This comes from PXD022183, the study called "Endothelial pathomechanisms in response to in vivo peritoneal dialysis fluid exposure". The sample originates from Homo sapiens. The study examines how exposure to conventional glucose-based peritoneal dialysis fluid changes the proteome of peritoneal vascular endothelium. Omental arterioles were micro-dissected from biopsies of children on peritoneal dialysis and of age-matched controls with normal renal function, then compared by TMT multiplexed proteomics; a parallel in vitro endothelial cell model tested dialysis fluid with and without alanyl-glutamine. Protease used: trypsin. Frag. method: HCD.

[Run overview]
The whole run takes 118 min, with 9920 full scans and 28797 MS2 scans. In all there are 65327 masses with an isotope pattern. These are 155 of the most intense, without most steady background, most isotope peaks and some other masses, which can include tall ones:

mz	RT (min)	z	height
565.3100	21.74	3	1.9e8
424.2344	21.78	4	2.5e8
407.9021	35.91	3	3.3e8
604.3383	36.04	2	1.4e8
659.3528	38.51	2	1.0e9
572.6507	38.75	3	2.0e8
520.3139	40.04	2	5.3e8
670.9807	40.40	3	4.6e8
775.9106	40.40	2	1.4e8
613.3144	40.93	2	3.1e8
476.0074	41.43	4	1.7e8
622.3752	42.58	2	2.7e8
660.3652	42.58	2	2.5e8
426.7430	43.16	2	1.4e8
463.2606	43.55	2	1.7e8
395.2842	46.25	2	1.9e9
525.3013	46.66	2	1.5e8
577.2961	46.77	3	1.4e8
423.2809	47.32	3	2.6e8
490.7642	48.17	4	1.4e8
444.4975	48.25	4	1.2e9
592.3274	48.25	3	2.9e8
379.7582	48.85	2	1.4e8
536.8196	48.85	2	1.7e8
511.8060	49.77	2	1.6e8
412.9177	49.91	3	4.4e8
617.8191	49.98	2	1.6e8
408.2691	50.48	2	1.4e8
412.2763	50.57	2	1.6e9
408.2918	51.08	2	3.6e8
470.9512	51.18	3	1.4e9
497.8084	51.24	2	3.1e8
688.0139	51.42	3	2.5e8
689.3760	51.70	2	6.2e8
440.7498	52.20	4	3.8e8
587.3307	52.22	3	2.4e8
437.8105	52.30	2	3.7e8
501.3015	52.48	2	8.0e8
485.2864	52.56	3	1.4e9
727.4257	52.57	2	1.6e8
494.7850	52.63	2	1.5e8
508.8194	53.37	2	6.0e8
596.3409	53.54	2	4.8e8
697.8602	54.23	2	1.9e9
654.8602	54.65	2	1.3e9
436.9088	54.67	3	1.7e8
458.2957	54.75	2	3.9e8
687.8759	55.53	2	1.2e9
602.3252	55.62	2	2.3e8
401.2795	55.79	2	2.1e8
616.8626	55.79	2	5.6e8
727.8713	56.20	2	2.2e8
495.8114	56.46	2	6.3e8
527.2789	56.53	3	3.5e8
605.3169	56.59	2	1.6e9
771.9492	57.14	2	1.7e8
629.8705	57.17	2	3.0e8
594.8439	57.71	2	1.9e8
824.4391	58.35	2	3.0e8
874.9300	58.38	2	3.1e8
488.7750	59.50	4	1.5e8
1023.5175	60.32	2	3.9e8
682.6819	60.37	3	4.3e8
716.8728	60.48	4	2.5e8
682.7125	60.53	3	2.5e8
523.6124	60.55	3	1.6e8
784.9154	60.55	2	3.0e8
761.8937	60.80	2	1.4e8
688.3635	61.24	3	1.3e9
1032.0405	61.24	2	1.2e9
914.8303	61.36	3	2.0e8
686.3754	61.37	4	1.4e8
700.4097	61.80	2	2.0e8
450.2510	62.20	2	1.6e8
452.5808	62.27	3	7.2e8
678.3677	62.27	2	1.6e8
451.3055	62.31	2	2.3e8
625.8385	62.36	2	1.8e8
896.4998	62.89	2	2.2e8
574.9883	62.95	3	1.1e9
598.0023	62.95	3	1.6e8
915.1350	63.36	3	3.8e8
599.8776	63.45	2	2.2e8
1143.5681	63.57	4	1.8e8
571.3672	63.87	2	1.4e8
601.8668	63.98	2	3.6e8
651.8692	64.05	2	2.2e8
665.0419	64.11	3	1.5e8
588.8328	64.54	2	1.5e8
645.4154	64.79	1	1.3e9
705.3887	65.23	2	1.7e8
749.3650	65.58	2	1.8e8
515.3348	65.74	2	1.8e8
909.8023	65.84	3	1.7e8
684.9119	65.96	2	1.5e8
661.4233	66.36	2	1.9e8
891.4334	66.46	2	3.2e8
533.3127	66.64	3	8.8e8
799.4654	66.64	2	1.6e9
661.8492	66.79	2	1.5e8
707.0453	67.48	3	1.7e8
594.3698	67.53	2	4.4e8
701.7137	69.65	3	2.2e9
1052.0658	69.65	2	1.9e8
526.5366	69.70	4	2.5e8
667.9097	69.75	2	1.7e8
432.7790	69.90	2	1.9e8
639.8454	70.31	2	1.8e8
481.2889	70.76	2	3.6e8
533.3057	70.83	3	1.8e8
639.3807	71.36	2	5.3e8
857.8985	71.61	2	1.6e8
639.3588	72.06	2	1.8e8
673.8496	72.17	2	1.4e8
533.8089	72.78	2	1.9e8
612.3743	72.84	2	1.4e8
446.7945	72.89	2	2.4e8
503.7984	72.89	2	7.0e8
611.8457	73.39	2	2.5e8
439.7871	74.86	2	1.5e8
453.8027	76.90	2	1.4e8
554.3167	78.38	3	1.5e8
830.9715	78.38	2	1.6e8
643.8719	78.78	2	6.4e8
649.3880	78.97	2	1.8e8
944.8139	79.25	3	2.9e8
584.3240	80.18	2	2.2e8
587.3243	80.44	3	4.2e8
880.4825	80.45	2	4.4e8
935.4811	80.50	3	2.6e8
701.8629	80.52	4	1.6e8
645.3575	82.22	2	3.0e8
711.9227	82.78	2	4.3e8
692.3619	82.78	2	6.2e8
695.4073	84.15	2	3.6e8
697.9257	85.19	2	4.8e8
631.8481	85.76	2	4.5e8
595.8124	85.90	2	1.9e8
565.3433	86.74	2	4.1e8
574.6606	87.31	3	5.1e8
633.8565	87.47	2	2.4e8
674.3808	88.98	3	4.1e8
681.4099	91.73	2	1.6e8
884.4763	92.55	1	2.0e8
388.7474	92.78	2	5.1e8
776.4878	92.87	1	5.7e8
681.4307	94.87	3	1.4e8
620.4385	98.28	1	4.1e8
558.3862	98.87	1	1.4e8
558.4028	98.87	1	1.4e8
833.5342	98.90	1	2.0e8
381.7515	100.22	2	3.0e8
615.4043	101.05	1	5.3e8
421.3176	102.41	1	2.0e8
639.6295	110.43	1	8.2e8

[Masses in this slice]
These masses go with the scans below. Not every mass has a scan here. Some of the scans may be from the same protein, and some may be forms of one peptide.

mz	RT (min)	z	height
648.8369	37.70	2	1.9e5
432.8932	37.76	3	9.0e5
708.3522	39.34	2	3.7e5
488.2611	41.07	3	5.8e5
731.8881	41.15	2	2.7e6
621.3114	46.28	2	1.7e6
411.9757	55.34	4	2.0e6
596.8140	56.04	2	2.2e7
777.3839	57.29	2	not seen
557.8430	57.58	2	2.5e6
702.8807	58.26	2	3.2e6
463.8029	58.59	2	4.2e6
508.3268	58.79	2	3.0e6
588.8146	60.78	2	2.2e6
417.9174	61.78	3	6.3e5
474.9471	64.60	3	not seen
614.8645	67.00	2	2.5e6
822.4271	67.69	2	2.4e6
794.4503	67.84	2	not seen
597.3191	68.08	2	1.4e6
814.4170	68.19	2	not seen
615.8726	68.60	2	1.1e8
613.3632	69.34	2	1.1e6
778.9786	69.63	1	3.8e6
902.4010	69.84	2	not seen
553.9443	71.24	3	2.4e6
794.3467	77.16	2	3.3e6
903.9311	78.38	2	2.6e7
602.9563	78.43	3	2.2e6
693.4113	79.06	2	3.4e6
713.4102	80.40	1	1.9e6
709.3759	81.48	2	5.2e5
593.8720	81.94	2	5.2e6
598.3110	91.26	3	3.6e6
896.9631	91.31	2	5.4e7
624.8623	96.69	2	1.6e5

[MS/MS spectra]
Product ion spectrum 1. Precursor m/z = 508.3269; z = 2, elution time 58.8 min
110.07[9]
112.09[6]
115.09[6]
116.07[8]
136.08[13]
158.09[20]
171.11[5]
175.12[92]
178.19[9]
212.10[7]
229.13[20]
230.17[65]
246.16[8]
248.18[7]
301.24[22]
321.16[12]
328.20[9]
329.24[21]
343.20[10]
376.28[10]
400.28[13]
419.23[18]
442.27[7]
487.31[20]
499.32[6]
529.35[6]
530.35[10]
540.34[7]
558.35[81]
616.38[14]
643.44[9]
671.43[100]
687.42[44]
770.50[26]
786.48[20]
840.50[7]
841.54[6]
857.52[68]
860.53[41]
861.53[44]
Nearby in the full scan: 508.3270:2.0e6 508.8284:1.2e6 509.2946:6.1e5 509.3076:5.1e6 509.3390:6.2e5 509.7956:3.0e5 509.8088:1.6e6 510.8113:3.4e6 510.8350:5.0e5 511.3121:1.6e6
Top candidate: (tmt)-VASALVAR
Chance of being right: 0.99
Alternatives: none in contention
Peak labels:
175.12  y1
246.16  y2
529.35  y5
616.38  y6
687.42  y7
329.24  b1
400.28  b2
487.31  b3
558.35  b4
671.43  b5
770.50  b6
841.54  b7
158.09  y1-NH3
229.13  y2-NH3
328.20  y3-NH3
540.34  b4-H2O
301.24  a1
530.35  a4
643.44  a5
499.32  p-H2O^2+
171.11  int VA
343.20  int ASAL
112.09  imm(R-NH3)
230.17  cleaved tag

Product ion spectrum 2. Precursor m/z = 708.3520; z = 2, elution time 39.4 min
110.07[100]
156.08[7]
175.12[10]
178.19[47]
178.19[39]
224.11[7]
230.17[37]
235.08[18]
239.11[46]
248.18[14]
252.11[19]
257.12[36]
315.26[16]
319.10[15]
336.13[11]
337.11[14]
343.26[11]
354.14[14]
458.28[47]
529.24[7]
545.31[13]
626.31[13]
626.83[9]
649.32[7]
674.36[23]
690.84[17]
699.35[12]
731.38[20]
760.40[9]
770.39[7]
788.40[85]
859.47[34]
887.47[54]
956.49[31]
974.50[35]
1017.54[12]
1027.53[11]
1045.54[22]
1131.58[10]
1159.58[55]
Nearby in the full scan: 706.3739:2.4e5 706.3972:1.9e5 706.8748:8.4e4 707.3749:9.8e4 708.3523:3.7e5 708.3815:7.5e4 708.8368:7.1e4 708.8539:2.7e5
Top candidate: (tmt)-IDSEGGVSANHT
Chance of being right: 0.99
Alternatives: none in contention
Peak labels:
257.12  y2
529.24  y5
343.26  b1
458.28  b2
545.31  b3
674.36  b4
731.38  b5
788.40  b6
887.47  b7
974.50  b8
1045.54  b9
1159.58  b10
239.11  y2-H2O
354.14  y3-NH3
770.39  b6-H2O
956.49  b8-H2O
1027.53  b9-H2O
315.26  a1
760.40  a6
859.47  a7
1017.54  a9
1131.58  a10
699.35  p-H2O^2+
224.11  int NH-CO
252.11  int NH
110.07  imm(H)
230.17  cleaved tag

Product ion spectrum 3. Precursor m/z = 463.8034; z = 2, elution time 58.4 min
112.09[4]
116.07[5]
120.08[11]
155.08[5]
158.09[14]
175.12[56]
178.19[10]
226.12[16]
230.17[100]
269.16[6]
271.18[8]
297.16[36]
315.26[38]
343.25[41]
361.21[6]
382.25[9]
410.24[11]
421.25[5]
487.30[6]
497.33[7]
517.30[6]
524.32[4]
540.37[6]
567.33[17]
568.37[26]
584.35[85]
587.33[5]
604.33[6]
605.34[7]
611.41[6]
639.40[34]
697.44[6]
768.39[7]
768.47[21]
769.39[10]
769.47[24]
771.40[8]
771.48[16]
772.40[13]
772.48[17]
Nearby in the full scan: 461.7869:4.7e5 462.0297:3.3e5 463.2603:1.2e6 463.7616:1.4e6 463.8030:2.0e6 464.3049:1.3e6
Top candidate: (tmt)-IPGAAIR
Chance of being right: 0.95
Alternatives: none in contention
Peak labels:
175.12  y1
487.30  y5
584.35  y6
343.25  b1
497.33  b3
568.37  b4
639.40  b5
158.09  y1-NH3
271.18  y2-NH3
567.33  y6-NH3
315.26  a1
540.37  a4
611.41  a5
155.08  int PG
226.12  int PGA
297.16  int PGAA
410.24  int PGAAI
112.09  imm(R-NH3)
230.17  cleaved tag

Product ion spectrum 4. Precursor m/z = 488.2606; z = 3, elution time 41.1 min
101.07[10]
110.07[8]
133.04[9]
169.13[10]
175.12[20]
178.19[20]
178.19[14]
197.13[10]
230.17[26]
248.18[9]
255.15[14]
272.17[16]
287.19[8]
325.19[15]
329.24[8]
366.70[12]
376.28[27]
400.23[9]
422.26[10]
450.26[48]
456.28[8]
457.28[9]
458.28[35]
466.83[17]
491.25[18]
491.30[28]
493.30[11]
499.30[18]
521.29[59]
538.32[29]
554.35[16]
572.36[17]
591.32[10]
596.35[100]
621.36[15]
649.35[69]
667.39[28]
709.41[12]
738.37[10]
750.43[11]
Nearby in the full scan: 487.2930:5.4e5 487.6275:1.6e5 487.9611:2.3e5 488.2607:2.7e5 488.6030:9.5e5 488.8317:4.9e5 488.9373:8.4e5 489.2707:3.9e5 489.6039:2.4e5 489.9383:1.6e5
Top candidate: (tmt)-GYAQM(ox)APVQPR
Chance of being right: 0.99
Alternatives: none in contention
Peak labels:
175.12  y1
272.17  y2
400.23  y3
499.30  y4
596.35  y5
667.39  y6
287.19  b1
450.26  b2
521.29  b3
649.35  b4
255.15  y2-NH3
750.43  y7-CH4SO
422.26  a2
493.30  a3
621.36  a4
169.13  int PV-CO
197.13  int PV
325.19  int PVQ
101.07  imm(Q)
230.17  cleaved tag

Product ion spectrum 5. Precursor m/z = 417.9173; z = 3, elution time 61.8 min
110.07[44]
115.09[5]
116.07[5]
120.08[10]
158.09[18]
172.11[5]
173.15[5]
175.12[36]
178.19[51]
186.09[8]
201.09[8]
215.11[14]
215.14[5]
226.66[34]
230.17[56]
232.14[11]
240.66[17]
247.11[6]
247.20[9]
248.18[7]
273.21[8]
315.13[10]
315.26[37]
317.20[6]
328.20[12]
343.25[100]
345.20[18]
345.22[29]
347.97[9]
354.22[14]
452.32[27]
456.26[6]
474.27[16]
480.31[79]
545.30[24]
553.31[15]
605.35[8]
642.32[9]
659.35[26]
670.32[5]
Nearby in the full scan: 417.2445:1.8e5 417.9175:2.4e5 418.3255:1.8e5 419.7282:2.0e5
Top candidate: (tmt)-LHLNAELGR
Chance of being right: 0.99
Alternatives: none in contention
Peak labels:
175.12  y1
232.14  y2
345.22  y3
474.27  y4
545.30  y5
659.35  y6
343.25  b1
480.31  b2
240.66  b2^2+
354.22  b4^2+
158.09  y1-NH3
215.11  y2-NH3
328.20  y3-NH3
456.26  y4-H2O
642.32  y6-NH3
315.26  a1
452.32  a2
186.09  int NA
201.09  int AE
315.13  int NAE
110.07  imm(H)
230.17  cleaved tag

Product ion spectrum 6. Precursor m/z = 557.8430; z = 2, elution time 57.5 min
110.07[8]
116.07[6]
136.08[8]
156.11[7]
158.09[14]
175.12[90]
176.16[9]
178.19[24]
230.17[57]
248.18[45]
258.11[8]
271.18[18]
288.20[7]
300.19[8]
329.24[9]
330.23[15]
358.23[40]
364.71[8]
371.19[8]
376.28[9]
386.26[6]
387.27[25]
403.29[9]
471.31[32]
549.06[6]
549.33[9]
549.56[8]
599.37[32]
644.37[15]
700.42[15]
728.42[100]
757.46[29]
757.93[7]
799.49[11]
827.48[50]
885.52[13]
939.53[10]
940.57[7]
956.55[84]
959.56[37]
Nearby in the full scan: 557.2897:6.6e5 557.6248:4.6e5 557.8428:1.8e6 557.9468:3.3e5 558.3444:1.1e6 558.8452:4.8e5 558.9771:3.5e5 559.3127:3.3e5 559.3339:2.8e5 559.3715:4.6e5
Top candidate: (tmt)-QIQEVIR
Chance of being right: 0.99
Alternatives: none in contention
Peak labels:
175.12  y1
288.20  y2
387.27  y3
644.37  y5
757.46  y6
358.23  b1
471.31  b2
599.37  b3
728.42  b4
827.48  b5
940.57  b6
158.09  y1-NH3
271.18  y2-NH3
330.23  a1
700.42  a4
799.49  a5
549.33  p-NH3^2+
258.11  int QE
371.19  int IQE
230.17  cleaved tag

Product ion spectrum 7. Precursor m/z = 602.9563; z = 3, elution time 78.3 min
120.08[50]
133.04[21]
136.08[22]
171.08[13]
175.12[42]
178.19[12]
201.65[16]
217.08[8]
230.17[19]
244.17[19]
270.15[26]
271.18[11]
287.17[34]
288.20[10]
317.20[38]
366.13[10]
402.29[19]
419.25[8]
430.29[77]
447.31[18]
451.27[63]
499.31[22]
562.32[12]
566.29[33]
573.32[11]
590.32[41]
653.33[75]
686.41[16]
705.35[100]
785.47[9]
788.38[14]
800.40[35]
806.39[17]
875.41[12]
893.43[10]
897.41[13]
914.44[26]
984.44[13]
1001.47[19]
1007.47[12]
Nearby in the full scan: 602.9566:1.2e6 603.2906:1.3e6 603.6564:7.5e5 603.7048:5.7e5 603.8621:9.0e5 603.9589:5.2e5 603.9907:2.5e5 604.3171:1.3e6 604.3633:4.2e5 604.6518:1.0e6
Top candidate: (tmt)-SIC(cam)DTSNFSDYIR
Chance of being right: 0.99
Alternatives: none in contention
Peak labels:
175.12  y1
288.20  y2
451.27  y3
566.29  y4
653.33  y5
800.40  y6
914.44  y7
1001.47  y8
317.20  b1
430.29  b2
590.32  b3
705.35  b4
806.39  b5
893.43  b6
1007.47  b7
271.18  y2-NH3
897.41  y7-NH3
984.44  y8-NH3
788.38  b5-H2O
875.41  b6-H2O
402.29  a2
562.32  a3
217.08  int DT
366.13  int SDY
120.08  imm(F)
133.04  imm(C(cam))
136.08  imm(Y)
230.17  cleaved tag

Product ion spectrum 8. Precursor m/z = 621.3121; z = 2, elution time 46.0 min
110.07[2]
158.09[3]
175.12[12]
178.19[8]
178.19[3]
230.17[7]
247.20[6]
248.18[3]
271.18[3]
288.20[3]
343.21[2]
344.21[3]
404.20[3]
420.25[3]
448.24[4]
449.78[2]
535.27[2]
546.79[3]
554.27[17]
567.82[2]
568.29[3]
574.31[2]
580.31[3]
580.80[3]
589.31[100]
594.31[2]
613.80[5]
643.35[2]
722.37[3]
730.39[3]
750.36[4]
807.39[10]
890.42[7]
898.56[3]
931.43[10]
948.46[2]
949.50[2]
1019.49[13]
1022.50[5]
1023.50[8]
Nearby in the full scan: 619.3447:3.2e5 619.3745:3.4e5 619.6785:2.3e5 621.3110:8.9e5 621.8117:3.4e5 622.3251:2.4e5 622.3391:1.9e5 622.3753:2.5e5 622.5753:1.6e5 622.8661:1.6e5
Top candidate: (tmt)-W(diox)SSQGM(ox)LR
Chance of being right: 0.90
Alternatives: none in contention
Peak labels:
175.12  y1
288.20  y2
448.24  b1
535.27  b2
750.36  b4
807.39  b5
158.09  y1-NH3
271.18  y2-NH3
643.35  y6-CH4SO
730.39  y7-CH4SO
890.42  b6-CH4SO
420.25  a1
594.31  a3
722.37  a4
589.31  p-CH4SO^2+
230.17  cleaved tag

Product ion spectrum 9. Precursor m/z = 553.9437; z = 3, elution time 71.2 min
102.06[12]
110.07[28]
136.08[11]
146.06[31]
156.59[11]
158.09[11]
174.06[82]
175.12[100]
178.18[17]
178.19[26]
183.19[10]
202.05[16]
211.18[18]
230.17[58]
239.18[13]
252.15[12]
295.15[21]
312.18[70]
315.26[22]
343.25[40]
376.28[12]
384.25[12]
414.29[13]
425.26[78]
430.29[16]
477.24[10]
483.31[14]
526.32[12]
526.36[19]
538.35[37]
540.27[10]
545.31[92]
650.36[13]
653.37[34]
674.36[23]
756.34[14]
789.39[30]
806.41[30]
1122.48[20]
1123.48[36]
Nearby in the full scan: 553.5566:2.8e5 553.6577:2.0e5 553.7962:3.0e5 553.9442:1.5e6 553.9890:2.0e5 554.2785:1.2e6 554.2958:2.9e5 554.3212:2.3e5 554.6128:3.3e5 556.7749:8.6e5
Top candidate: (tmt)-ISDEDW(diox)DIIHR
Chance of being right: 0.90
Alternatives: none in contention
Peak labels:
175.12  y1
312.18  y2
156.59  y2^2+
425.26  y3
538.35  y4
653.37  y5
343.25  b1
430.29  b2
545.31  b3
674.36  b4
789.39  b5
1122.48  b7
158.09  y1-NH3
295.15  y2-NH3
315.26  a1
102.06  imm(E)
110.07  imm(H)
230.17  cleaved tag

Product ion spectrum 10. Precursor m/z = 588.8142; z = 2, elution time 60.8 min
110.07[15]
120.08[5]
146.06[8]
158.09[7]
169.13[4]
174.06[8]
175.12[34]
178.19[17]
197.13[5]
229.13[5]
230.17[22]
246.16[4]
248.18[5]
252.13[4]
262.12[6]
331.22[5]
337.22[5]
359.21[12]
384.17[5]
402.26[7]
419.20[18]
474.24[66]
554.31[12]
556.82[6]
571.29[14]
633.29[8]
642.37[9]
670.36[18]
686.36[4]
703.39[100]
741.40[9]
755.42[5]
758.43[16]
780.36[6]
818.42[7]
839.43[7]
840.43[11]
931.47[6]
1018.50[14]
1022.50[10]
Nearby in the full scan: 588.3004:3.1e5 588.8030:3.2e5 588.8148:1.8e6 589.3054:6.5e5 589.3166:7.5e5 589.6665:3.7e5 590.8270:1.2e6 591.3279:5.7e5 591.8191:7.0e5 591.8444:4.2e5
Top candidate: (tmt)-EDPVAW(kyn)AR
Chance of being right: 0.90
Alternatives: none in contention
Peak labels:
175.12  y1
246.16  y2
703.39  y6
818.42  y7
359.21  b1
474.24  b2
571.29  b3
670.36  b4
741.40  b5
931.47  b6
158.09  y1-NH3
229.13  y2-NH3
419.20  y3-NH3
686.36  y6-NH3
331.22  a1
642.37  a4
169.13  int PV-CO
197.13  int PV
262.12  int AW(kyn)
230.17  cleaved tag

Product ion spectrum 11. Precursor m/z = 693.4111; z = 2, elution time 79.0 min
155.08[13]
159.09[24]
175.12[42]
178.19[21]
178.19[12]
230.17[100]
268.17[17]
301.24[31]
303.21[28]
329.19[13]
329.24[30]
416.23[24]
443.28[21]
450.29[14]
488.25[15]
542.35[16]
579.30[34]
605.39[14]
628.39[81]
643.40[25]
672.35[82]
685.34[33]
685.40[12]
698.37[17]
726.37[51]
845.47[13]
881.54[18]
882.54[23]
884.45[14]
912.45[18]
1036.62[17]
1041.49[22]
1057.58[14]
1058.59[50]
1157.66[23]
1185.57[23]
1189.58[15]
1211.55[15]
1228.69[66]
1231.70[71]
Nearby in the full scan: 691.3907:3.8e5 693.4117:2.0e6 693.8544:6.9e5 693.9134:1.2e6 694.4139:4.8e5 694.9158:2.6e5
Top candidate: (tmt)-VNVTVRPGLAM
Chance of being right: 0.75
Alternatives: none in contention
Peak labels:
488.25  y5
1057.58  y10
329.24  b1
443.28  b2
542.35  b3
643.40  b4
881.54  b6-NH3
301.24  a1
230.17  cleaved tag

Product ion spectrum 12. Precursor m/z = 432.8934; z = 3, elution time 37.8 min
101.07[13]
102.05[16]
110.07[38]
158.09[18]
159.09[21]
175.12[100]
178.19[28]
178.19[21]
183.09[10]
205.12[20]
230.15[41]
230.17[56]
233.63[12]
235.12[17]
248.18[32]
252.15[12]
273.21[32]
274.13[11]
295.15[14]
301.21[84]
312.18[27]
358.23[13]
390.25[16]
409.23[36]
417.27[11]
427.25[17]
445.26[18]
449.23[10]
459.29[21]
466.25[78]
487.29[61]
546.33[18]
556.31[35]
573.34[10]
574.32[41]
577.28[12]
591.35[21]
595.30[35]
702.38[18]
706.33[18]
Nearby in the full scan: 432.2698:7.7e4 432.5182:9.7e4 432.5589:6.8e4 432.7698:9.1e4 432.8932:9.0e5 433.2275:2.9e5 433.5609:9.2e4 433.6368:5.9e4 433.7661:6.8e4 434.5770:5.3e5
Top candidate: (tmt)-AWSQEGPHR
Chance of being right: 0.99
Alternatives: none in contention
Peak labels:
175.12  y1
312.18  y2
409.23  y3
205.12  y3^2+
466.25  y4
233.63  y4^2+
595.30  y5
301.21  b1
487.29  b2
574.32  b3
702.38  b4
158.09  y1-NH3
295.15  y2-NH3
449.23  y4-NH3
577.28  y5-H2O
706.33  y6-NH3
556.31  b3-H2O
273.21  a1
459.29  a2
546.33  a3
235.12  int PH
101.07  imm(Q)
102.05  imm(E)
110.07  imm(H)
159.09  imm(W)
230.17  cleaved tag

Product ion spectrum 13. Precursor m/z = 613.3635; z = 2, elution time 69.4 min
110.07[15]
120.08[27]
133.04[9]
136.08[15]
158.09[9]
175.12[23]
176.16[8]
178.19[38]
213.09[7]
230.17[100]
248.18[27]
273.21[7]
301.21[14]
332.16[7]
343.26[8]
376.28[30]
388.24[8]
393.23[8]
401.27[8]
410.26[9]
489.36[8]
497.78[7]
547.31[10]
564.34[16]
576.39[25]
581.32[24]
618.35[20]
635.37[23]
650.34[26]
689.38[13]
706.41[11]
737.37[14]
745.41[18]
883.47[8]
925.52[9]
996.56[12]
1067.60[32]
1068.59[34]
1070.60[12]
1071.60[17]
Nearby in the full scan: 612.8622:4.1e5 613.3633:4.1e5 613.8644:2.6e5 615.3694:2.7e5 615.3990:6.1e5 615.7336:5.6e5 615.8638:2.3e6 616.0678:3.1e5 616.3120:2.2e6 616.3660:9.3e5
Top candidate: (tmt)-ASFDSLK(tmt)
Chance of being right: 0.98
Alternatives: none in contention
Peak labels:
376.28  y1
489.36  y2
576.39  y3
925.52  y6
301.21  b1
388.24  b2
650.34  b4
737.37  b5
273.21  a1
120.08  imm(F)
230.17  cleaved tag

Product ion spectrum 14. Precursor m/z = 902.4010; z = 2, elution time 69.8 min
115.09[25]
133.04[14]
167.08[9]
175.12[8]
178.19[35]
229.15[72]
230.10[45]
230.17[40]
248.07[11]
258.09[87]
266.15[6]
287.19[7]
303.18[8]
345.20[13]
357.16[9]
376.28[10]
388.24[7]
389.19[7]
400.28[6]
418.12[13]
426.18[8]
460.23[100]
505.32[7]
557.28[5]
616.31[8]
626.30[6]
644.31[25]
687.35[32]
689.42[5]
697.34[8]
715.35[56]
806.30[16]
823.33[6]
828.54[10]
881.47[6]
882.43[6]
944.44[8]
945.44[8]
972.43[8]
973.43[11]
Top candidate: (tmt)-DDPSAPC(cam)VSC(cam)PC(cam)PL
Chance of being right: 0.99
Alternatives: none in contention
Peak labels:
229.15  y2
389.19  y3
345.20  b1
460.23  b2
557.28  b3
644.31  b4
715.35  b5
972.43  b7
626.30  b4-H2O
697.34  b5-H2O
616.31  a4
687.35  a5
944.44  a7
357.16  int PC(cam)V
418.12  int C(cam)PC(cam)
133.04  imm(C(cam))
230.17  cleaved tag
945.44  a7 M+1

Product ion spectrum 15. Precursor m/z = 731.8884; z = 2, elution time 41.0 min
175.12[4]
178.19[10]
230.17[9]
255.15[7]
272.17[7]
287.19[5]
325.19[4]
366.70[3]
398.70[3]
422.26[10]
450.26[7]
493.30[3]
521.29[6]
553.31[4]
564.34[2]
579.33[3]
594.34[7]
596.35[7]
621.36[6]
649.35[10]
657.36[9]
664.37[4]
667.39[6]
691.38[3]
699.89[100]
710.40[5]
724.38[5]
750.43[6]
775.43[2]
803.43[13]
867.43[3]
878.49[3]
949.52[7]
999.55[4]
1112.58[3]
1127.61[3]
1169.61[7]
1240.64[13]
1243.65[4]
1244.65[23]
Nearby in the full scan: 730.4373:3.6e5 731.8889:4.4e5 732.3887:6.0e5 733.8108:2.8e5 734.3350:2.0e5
Same neutral mass as scan 4, in a different charge state and at about the same time. The peaks in common include scan 4's b1, b2, b3, b4, y1, y2, y5 and y6.
Top candidate: (tmt)-GYAQM(ox)APVQPR
Chance of being right: 0.99
Alternatives: none in contention
Peak labels:
175.12  y1
272.17  y2
596.35  y5
667.39  y6
287.19  b1
450.26  b2
521.29  b3
649.35  b4
867.43  b6
255.15  y2-NH3
579.33  y5-NH3
750.43  y7-CH4SO
878.49  y8-CH4SO
949.52  y9-CH4SO
1112.58  y10-CH4SO
803.43  b6-CH4SO
999.55  b8-CH4SO
1127.61  b9-CH4SO
422.26  a2
493.30  a3
621.36  a4
699.89  p-CH4SO^2+
325.19  int PVQ
230.17  cleaved tag

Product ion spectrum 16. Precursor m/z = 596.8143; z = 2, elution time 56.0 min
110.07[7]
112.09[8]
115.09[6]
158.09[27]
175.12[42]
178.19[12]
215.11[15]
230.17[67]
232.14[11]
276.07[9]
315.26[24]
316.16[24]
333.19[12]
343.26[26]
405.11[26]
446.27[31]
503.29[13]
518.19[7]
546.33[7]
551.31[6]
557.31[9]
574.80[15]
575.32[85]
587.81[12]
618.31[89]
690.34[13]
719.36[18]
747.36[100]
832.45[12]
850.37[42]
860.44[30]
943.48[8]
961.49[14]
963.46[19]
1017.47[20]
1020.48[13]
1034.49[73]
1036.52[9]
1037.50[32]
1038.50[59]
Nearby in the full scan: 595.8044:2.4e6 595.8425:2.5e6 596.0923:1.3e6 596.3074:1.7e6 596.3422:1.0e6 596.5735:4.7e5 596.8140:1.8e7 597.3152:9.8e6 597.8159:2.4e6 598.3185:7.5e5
Top candidate: (tmt)-IC(cam)DEITGR
Chance of being right: 0.99
Alternatives: none in contention
Peak labels:
175.12  y1
232.14  y2
333.19  y3
446.27  y4
575.32  y5
690.34  y6
850.37  y7
343.26  b1
503.29  b2
618.31  b3
747.36  b4
860.44  b5
961.49  b6
158.09  y1-NH3
215.11  y2-NH3
316.16  y3-NH3
557.31  y5-H2O
943.48  b6-H2O
315.26  a1
719.36  a4
832.45  a5
587.81  p-H2O^2+
276.07  int C(cam)D
405.11  int C(cam)DE
518.19  int C(cam)DEI
112.09  imm(R-NH3)
230.17  cleaved tag

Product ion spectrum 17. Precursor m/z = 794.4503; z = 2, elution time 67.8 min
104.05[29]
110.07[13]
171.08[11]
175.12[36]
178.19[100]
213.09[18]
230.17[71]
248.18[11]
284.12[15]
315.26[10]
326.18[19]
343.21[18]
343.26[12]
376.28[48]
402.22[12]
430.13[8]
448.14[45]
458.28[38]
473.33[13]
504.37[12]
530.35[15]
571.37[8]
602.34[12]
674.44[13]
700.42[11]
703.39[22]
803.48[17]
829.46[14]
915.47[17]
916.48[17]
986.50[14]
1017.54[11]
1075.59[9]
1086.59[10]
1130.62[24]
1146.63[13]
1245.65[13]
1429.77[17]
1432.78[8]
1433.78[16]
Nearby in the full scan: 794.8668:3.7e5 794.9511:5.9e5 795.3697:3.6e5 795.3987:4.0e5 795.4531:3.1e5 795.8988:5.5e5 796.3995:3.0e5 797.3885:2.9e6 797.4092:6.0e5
Top candidate: (tmt)-LDLTGTSGTAVPAR
Chance of being right: 0.99
Alternatives: none in contention
Peak labels:
175.12  y1
343.21  y3
916.48  y10
1017.54  y11
1130.62  y12
1245.65  y13
343.26  b1
458.28  b2
571.37  b3
1075.59  b9
1146.63  b10
326.18  y3-NH3
315.26  a1
230.17  cleaved tag

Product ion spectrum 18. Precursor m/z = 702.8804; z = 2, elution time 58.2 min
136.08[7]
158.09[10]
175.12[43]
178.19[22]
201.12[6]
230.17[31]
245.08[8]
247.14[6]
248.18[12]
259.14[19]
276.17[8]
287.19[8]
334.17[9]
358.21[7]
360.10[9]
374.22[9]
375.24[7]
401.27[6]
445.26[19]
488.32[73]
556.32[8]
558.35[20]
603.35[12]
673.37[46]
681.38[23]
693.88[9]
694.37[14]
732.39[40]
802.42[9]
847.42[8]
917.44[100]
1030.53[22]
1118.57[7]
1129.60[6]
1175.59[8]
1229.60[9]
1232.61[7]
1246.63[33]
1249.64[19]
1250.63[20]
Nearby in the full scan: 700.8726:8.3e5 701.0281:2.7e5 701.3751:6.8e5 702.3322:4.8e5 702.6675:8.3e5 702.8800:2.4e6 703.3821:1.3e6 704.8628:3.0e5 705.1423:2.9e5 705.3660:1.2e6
Top candidate: (tmt)-GSAIDEDIVTR
Chance of being right: 0.99
Alternatives: none in contention
Peak labels:
175.12  y1
276.17  y2
375.24  y3
488.32  y4
603.35  y5
732.39  y6
847.42  y7
1118.57  y10
287.19  b1
374.22  b2
445.26  b3
558.35  b4
673.37  b5
802.42  b6
917.44  b7
1030.53  b8
1129.60  b9
158.09  y1-NH3
259.14  y2-NH3
358.21  y3-NH3
693.88  p-H2O^2+
694.37  p-NH3^2+
201.12  int VT
245.08  int DE
360.10  int DED
230.17  cleaved tag

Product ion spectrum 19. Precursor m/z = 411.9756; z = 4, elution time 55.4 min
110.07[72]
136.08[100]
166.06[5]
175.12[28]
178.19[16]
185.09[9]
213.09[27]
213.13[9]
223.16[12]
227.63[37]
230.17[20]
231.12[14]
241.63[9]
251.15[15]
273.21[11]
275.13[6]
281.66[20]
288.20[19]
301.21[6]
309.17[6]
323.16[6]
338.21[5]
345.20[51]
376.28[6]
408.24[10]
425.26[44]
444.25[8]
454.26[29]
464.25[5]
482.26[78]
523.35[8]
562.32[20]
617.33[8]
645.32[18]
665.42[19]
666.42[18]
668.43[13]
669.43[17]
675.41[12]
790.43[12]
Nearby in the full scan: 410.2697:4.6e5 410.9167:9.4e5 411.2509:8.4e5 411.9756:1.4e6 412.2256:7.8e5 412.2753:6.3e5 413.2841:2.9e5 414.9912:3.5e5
Top candidate: (tmt)-DHYLPDLHHLR
Chance of being right: 0.99
Alternatives: none in contention
Peak labels:
175.12  y1
288.20  y2
425.26  y3
213.13  y3^2+
562.32  y4
281.66  y4^2+
675.41  y5
338.21  y5^2+
790.43  y6
444.25  y7^2+
345.20  b1
482.26  b2
241.63  b2^2+
645.32  b3
323.16  b3^2+
408.24  y3-NH3
464.25  b2-H2O
454.26  a2
617.33  a3
185.09  int PD-CO
213.09  int PD
223.16  int LH-CO
251.15  int LH
275.13  int HH
110.07  imm(H)
136.08  imm(Y)
230.17  cleaved tag

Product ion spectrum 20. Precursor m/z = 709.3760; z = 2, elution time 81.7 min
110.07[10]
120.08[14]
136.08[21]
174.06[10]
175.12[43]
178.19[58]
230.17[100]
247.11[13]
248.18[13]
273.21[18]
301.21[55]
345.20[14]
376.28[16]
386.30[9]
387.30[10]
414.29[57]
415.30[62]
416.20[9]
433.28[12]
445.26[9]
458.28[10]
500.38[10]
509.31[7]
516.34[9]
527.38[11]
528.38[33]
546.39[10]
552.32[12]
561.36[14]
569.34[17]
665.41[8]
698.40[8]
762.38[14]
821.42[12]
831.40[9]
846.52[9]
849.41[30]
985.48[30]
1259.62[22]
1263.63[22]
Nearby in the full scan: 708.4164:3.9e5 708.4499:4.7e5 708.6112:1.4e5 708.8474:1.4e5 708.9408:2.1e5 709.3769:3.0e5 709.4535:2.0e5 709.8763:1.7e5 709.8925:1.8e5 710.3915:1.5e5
Top candidate: (tmt)-WW(diox)QSPPLSR
Chance of being right: 0.35
Alternatives: (tmt)-W(diox)WQSPPLSR (0.05)
The fragments leave the site open.
Peak labels for the leading candidate:
175.12  y1
569.34  y5
762.38  b3
849.41  b4
552.32  y5-NH3
985.48  y8-NH3
831.40  b4-H2O
821.42  a4
230.17  cleaved tag

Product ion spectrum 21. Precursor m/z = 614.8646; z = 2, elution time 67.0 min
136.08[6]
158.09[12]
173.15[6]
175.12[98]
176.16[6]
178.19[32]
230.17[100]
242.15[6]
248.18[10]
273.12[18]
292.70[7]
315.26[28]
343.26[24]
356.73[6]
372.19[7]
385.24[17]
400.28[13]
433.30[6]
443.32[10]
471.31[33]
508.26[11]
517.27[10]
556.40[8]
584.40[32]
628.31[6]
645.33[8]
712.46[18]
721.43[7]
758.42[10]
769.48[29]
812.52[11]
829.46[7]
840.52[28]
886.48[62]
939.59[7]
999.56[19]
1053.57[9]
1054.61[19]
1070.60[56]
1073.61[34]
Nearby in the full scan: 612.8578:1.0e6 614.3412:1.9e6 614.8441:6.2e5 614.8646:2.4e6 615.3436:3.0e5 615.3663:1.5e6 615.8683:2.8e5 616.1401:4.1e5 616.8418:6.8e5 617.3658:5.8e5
Top candidate: (tmt)-IGALQGAVDR
Chance of being right: 0.99
Alternatives: none in contention
Peak labels:
175.12  y1
517.27  y5
645.33  y6
758.42  y7
829.46  y8
886.48  y9
343.26  b1
400.28  b2
471.31  b3
584.40  b4
712.46  b5
769.48  b6
840.52  b7
939.59  b8
1054.61  b9
158.09  y1-NH3
273.12  y2-NH3
372.19  y3-NH3
628.31  y6-NH3
315.26  a1
443.32  a3
556.40  a4
812.52  a7
242.15  int LQ
230.17  cleaved tag

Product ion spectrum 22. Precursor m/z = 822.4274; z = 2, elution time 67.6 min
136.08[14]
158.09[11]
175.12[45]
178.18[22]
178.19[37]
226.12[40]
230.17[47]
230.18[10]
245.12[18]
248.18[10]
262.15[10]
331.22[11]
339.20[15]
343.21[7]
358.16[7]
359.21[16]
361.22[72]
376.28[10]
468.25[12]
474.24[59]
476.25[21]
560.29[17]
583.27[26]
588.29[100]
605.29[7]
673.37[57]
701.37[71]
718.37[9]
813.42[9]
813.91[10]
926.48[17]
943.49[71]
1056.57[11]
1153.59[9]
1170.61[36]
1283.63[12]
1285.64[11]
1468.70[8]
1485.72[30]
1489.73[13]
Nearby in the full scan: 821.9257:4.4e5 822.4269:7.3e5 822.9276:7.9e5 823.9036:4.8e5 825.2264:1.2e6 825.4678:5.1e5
Top candidate: (tmt)-EDNIPQLEDVSR
Chance of being right: 0.99
Alternatives: none in contention
Peak labels:
175.12  y1
262.15  y2
361.22  y3
476.25  y4
605.29  y5
718.37  y6
943.49  y8
1056.57  y9
1170.61  y10
1285.64  y11
359.21  b1
474.24  b2
588.29  b3
701.37  b4
926.48  b6
1283.63  b9
158.09  y1-NH3
245.12  y2-NH3
343.21  y3-H2O
1153.59  y10-NH3
331.22  a1
560.29  a3
673.37  a4
813.42  p-H2O^2+
813.91  p-NH3^2+
226.12  int PQ
339.20  int IPQ
358.16  int LED
468.25  int PQLE
583.27  int PQLED
230.17  cleaved tag

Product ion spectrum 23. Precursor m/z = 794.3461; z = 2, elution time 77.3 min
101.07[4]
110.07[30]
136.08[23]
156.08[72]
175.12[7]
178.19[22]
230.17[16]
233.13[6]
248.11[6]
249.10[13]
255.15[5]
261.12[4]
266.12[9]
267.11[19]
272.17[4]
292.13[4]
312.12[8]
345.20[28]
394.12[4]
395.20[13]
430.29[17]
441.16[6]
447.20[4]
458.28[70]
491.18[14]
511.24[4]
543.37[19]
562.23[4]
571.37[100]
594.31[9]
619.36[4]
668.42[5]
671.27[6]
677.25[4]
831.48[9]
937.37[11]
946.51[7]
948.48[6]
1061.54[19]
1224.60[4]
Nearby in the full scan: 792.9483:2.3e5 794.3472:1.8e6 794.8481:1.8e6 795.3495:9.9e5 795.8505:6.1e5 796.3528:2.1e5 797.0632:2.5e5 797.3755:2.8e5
Top candidate: unknown

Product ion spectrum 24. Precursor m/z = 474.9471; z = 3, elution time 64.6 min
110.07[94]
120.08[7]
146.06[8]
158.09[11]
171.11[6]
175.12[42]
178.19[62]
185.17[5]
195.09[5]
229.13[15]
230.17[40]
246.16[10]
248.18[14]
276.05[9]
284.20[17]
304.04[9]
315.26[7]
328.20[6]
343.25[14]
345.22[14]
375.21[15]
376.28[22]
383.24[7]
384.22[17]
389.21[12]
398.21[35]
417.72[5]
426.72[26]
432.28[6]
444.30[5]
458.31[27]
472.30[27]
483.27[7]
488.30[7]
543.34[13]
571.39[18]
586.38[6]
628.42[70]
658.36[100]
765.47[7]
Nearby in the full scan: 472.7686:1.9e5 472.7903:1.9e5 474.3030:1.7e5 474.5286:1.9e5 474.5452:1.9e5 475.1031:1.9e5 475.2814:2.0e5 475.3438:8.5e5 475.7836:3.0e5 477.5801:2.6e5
Top candidate: (tmt)-LEAN(deam)HGLLVAR
Chance of being right: 0.99
Alternatives: none in contention
Peak labels:
175.12  y1
246.16  y2
345.22  y3
458.31  y4
571.39  y5
628.42  y6
765.47  y7
383.24  y7^2+
343.25  b1
472.30  b2
543.34  b3
658.36  b4
398.21  b5^2+
426.72  b6^2+
483.27  b7^2+
158.09  y1-NH3
229.13  y2-NH3
328.20  y3-NH3
389.21  b5-H2O^2+
417.72  b6-H2O^2+
315.26  a1
444.30  a2
171.11  int GL
195.09  int HG
284.20  int GLL
110.07  imm(H)
230.17  cleaved tag

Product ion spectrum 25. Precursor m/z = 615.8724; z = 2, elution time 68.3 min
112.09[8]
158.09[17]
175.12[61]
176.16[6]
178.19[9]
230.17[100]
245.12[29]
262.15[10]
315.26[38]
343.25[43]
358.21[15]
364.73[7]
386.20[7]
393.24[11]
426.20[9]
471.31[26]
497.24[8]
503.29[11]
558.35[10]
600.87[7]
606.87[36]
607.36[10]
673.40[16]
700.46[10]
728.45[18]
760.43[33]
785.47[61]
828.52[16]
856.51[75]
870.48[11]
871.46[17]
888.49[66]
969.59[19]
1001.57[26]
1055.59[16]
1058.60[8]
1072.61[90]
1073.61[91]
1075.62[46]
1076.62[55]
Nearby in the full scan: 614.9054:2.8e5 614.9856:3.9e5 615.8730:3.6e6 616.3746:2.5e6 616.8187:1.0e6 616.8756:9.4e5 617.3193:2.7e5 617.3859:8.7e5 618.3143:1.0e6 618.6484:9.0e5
Top candidate: (tmt)-IQSGLGALSR
Chance of being right: 0.99
Alternatives: none in contention
Peak labels:
175.12  y1
262.15  y2
503.29  y5
673.40  y7
760.43  y8
888.49  y9
343.25  b1
471.31  b2
558.35  b3
728.45  b5
785.47  b6
856.51  b7
969.59  b8
158.09  y1-NH3
245.12  y2-NH3
358.21  y3-NH3
870.48  y9-H2O
871.46  y9-NH3
315.26  a1
700.46  a5
828.52  a7
606.87  p-H2O^2+
607.36  p-NH3^2+
386.20  int QSGL
112.09  imm(R-NH3)
230.17  cleaved tag

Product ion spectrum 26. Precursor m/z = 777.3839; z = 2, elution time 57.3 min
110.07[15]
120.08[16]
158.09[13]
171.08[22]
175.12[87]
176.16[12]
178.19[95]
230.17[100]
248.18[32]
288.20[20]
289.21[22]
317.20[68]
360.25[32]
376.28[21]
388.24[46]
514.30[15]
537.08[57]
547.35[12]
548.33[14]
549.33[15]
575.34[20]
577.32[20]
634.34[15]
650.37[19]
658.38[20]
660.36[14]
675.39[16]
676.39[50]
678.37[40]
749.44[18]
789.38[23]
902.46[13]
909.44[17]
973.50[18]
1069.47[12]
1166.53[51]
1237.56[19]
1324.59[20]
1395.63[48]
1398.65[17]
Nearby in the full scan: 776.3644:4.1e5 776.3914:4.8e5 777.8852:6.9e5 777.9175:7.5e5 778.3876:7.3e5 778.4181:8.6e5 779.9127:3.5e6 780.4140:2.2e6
Top candidate: (tmt)-SAPC(cam)GSLAFSGDR
Chance of being right: 0.99
Alternatives: none in contention
Peak labels:
175.12  y1
909.44  y9
1069.47  y10
1166.53  y11
1237.56  y12
317.20  b1
388.24  b2
789.38  b6
902.46  b7
973.50  b8
158.09  y1-NH3
289.21  a1
360.25  a2
120.08  imm(F)
230.17  cleaved tag

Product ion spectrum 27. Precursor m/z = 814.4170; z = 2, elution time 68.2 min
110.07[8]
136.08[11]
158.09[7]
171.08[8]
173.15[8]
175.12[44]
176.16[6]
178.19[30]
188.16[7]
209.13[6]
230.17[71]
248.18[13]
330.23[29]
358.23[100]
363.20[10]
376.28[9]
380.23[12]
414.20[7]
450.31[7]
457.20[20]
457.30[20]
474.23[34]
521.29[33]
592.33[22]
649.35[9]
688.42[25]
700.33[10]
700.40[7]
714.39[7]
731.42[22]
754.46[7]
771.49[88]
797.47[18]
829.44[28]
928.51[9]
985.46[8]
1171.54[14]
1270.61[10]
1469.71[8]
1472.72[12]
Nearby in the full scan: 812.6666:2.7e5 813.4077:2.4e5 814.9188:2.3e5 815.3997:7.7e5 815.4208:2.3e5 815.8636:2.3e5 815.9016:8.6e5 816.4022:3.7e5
Top candidate: (tmt)-QVWGEVPEPSDR
Chance of being right: 0.99
Alternatives: none in contention
Peak labels:
175.12  y1
474.23  y4
700.33  y6
985.46  y9
1171.54  y10
1270.61  y11
358.23  b1
457.30  b2
700.40  b4
829.44  b5
928.51  b6
158.09  y1-NH3
457.20  y4-NH3
330.23  a1
230.17  cleaved tag

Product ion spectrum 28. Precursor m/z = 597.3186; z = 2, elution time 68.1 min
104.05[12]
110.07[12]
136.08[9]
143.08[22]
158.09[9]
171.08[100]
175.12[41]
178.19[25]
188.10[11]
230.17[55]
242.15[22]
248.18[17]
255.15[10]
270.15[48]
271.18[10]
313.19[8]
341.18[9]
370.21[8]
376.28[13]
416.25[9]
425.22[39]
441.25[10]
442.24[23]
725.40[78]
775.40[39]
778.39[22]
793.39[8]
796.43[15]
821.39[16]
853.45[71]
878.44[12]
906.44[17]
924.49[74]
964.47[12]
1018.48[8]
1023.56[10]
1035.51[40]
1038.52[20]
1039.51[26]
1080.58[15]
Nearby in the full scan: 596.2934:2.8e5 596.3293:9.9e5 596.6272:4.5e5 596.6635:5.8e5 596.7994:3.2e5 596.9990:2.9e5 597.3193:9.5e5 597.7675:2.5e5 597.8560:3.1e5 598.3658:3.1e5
Top candidate: (tmt)-WSSQGMLR
Chance of being right: 0.98
Alternatives: none in contention
Peak labels:
175.12  y1
778.39  y7
416.25  b1
775.40  b5
906.44  b6
158.09  y1-NH3
271.18  y2-NH3
878.44  a6
104.05  imm(M)
230.17  cleaved tag

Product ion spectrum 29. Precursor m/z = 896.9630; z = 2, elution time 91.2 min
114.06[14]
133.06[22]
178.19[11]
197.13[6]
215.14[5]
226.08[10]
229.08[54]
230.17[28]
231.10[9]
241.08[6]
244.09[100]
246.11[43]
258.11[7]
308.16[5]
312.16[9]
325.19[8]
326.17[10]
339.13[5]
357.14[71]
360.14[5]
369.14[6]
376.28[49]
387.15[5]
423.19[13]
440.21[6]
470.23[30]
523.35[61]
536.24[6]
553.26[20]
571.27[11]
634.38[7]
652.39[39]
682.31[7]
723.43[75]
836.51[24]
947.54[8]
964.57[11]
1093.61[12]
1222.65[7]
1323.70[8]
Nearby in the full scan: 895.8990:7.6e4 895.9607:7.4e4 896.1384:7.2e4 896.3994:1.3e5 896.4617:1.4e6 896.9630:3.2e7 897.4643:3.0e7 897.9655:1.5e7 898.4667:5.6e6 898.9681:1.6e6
Top candidate: (ac)-ADQLTEEQIAEFK(tmt)
Chance of being right: 0.99
Alternatives: none in contention
Peak labels:
376.28  y1
523.35  y2
652.39  y3
723.43  y4
836.51  y5
964.57  y6
1093.61  y7
1222.65  y8
1323.70  y9
114.06  b1
229.08  b2
357.14  b3
470.23  b4
571.27  b5
634.38  y3-H2O
947.54  y6-NH3
339.13  b3-H2O
553.26  b5-H2O
682.31  b6-H2O
197.13  int LT-H2O
215.14  int LT
231.10  int TE
244.09  int DQ
258.11  int EQ
360.14  int TEE
369.14  int EEQ-H2O
387.15  int EEQ
230.17  cleaved tag

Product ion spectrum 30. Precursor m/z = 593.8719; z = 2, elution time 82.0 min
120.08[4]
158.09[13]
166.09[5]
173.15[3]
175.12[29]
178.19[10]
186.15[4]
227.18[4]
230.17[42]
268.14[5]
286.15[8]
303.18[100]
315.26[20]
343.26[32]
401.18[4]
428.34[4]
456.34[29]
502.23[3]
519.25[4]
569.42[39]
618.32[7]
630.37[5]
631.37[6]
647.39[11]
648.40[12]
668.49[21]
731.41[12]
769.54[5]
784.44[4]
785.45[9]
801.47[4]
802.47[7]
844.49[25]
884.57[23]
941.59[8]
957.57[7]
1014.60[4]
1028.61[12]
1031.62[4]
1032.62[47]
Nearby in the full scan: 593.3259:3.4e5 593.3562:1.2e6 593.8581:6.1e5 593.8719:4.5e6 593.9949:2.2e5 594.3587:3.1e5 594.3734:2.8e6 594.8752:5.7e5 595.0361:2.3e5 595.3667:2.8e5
Top candidate: (tmt)-ILLVTDGAR
Chance of being right: 0.99
Alternatives: none in contention
Peak labels:
175.12  y1
303.18  y3
519.25  y5
618.32  y6
731.41  y7
844.49  y8
343.26  b1
456.34  b2
569.42  b3
668.49  b4
769.54  b5
884.57  b6
941.59  b7
158.09  y1-NH3
286.15  y3-NH3
401.18  y4-NH3
502.23  y5-NH3
315.26  a1
428.34  a2
227.18  int LL
230.17  cleaved tag

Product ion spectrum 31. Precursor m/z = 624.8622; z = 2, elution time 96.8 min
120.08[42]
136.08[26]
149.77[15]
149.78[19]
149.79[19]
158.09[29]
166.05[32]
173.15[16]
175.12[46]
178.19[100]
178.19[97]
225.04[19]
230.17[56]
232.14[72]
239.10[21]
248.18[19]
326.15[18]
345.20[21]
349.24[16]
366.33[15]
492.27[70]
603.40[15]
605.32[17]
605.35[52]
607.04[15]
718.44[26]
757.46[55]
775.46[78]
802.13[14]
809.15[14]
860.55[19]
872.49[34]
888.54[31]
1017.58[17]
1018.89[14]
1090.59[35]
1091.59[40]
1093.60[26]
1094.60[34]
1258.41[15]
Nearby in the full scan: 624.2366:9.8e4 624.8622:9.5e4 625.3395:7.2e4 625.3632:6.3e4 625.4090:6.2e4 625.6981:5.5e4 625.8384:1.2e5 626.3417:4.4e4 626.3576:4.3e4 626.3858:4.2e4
Top candidate: (tmt)-FDLIGLEGR
Chance of being right: 0.99
Alternatives: none in contention
Peak labels:
175.12  y1
232.14  y2
757.46  y7
872.49  y8
492.27  b2
605.35  b3
718.44  b4
775.46  b5
888.54  b6
1017.58  b7
158.09  y1-NH3
349.24  a1
860.55  a6
120.08  imm(F)
230.17  cleaved tag

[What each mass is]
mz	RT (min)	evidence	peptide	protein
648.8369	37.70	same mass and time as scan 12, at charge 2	(tmt)-AWSQEGPHR	LAMA5
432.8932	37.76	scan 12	(tmt)-AWSQEGPHR	LAMA5
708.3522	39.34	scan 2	(tmt)-IDSEGGVSANHT	HSD17B4
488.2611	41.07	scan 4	(tmt)-GYAQM(ox)APVQPR	LAMA5
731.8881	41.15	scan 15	(tmt)-GYAQM(ox)APVQPR	LAMA5
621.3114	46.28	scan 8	(tmt)-W(diox)SSQGM(ox)LR	HSPA12A (or a close relative)
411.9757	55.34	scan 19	(tmt)-DHYLPDLHHLR	LAMA5
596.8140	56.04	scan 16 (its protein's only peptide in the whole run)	(tmt)-IC(cam)DEITGR	GPD1L (rests on one peptide)
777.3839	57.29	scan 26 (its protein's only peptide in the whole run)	(tmt)-SAPC(cam)GSLAFSGDR	MAP1A (rests on one peptide)
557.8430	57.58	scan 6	(tmt)-QIQEVIR	ARHGAP45
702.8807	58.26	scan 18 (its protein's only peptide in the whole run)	(tmt)-GSAIDEDIVTR	TOR1B (rests on one peptide)
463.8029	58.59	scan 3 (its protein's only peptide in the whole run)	(tmt)-IPGAAIR	ARHGAP18 (rests on one peptide)
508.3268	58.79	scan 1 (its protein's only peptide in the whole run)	(tmt)-VASALVAR	SEPSECS (rests on one peptide)
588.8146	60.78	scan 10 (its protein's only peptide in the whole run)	(tmt)-EDPVAW(kyn)AR	SUSD2 (rests on one peptide)
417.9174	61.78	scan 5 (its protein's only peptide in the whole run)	(tmt)-LHLNAELGR	SPRYD3 (rests on one peptide)
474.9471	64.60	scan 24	(tmt)-LEAN(deam)HGLLVAR	CAVIN3
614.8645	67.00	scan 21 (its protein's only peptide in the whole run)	(tmt)-IGALQGAVDR	COG5 (rests on one peptide)
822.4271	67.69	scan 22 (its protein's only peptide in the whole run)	(tmt)-EDNIPQLEDVSR	TH (rests on one peptide)
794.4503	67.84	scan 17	(tmt)-LDLTGTSGTAVPAR	HSPA12A
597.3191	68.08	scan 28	(tmt)-WSSQGMLR	HSPA12A (or a close relative)
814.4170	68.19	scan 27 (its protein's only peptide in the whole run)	(tmt)-QVWGEVPEPSDR	UQCC4 (rests on one peptide)
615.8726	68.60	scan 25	(tmt)-IQSGLGALSR	CAVIN3
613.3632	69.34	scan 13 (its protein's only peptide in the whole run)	(tmt)-ASFDSLK(tmt)	PSTPIP1 (rests on one peptide)
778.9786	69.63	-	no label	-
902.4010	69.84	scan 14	(tmt)-DDPSAPC(cam)VSC(cam)PC(cam)PL	LAMA5
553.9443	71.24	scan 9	(tmt)-ISDEDW(diox)DIIHR	HSD17B4
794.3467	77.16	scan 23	no label	-
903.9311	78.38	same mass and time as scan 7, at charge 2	(tmt)-SIC(cam)DTSNFSDYIR	UBA1
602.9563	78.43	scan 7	(tmt)-SIC(cam)DTSNFSDYIR	UBA1
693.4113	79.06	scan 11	(tmt)-VNVTVRPGLAM (uncertain)	DDT (or a close relative), if the peptide is right
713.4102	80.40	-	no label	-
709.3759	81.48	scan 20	(tmt)-WW(diox)QSPPLSR (only a guess)	LAMA5, if the peptide is right
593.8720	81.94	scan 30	(tmt)-ILLVTDGAR	LAMA5
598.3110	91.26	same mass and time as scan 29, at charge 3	(ac)-ADQLTEEQIAEFK(tmt)	CALM1
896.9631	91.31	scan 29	(ac)-ADQLTEEQIAEFK(tmt)	CALM1
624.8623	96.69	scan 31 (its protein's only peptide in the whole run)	(tmt)-FDLIGLEGR	SRCAP (rests on one peptide)

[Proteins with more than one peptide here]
- Scans 2 and 9: 2 peptides of Peroxisomal multifunctional enzyme type 2 (HSD17B4, P51659). These scans cover residues 111-121 and 302-313 of its 736 residues.
- Scans 4, 12, 14, 15, 19 and 30: 5 peptides of Laminin subunit alpha-5 (LAMA5, O15230). These scans cover residues 865-875, 905-915, 1904-1917 and 3437-3454 of its 3695 residues. Scan 20 may belong here too.
- Scans 8, 17 and 28: 2 peptides of Heat shock 70 kDa protein 12A (HSPA12A, O43301). These scans cover residues 435-442 and 626-639 of its 675 residues. 1 of the peptides could also come from a close relative.
- Scans 24 and 25: 2 peptides of Caveolae-associated protein 3 (CAVIN3, Q969G5). These scans cover residues 60-69 and 109-119 of its 261 residues.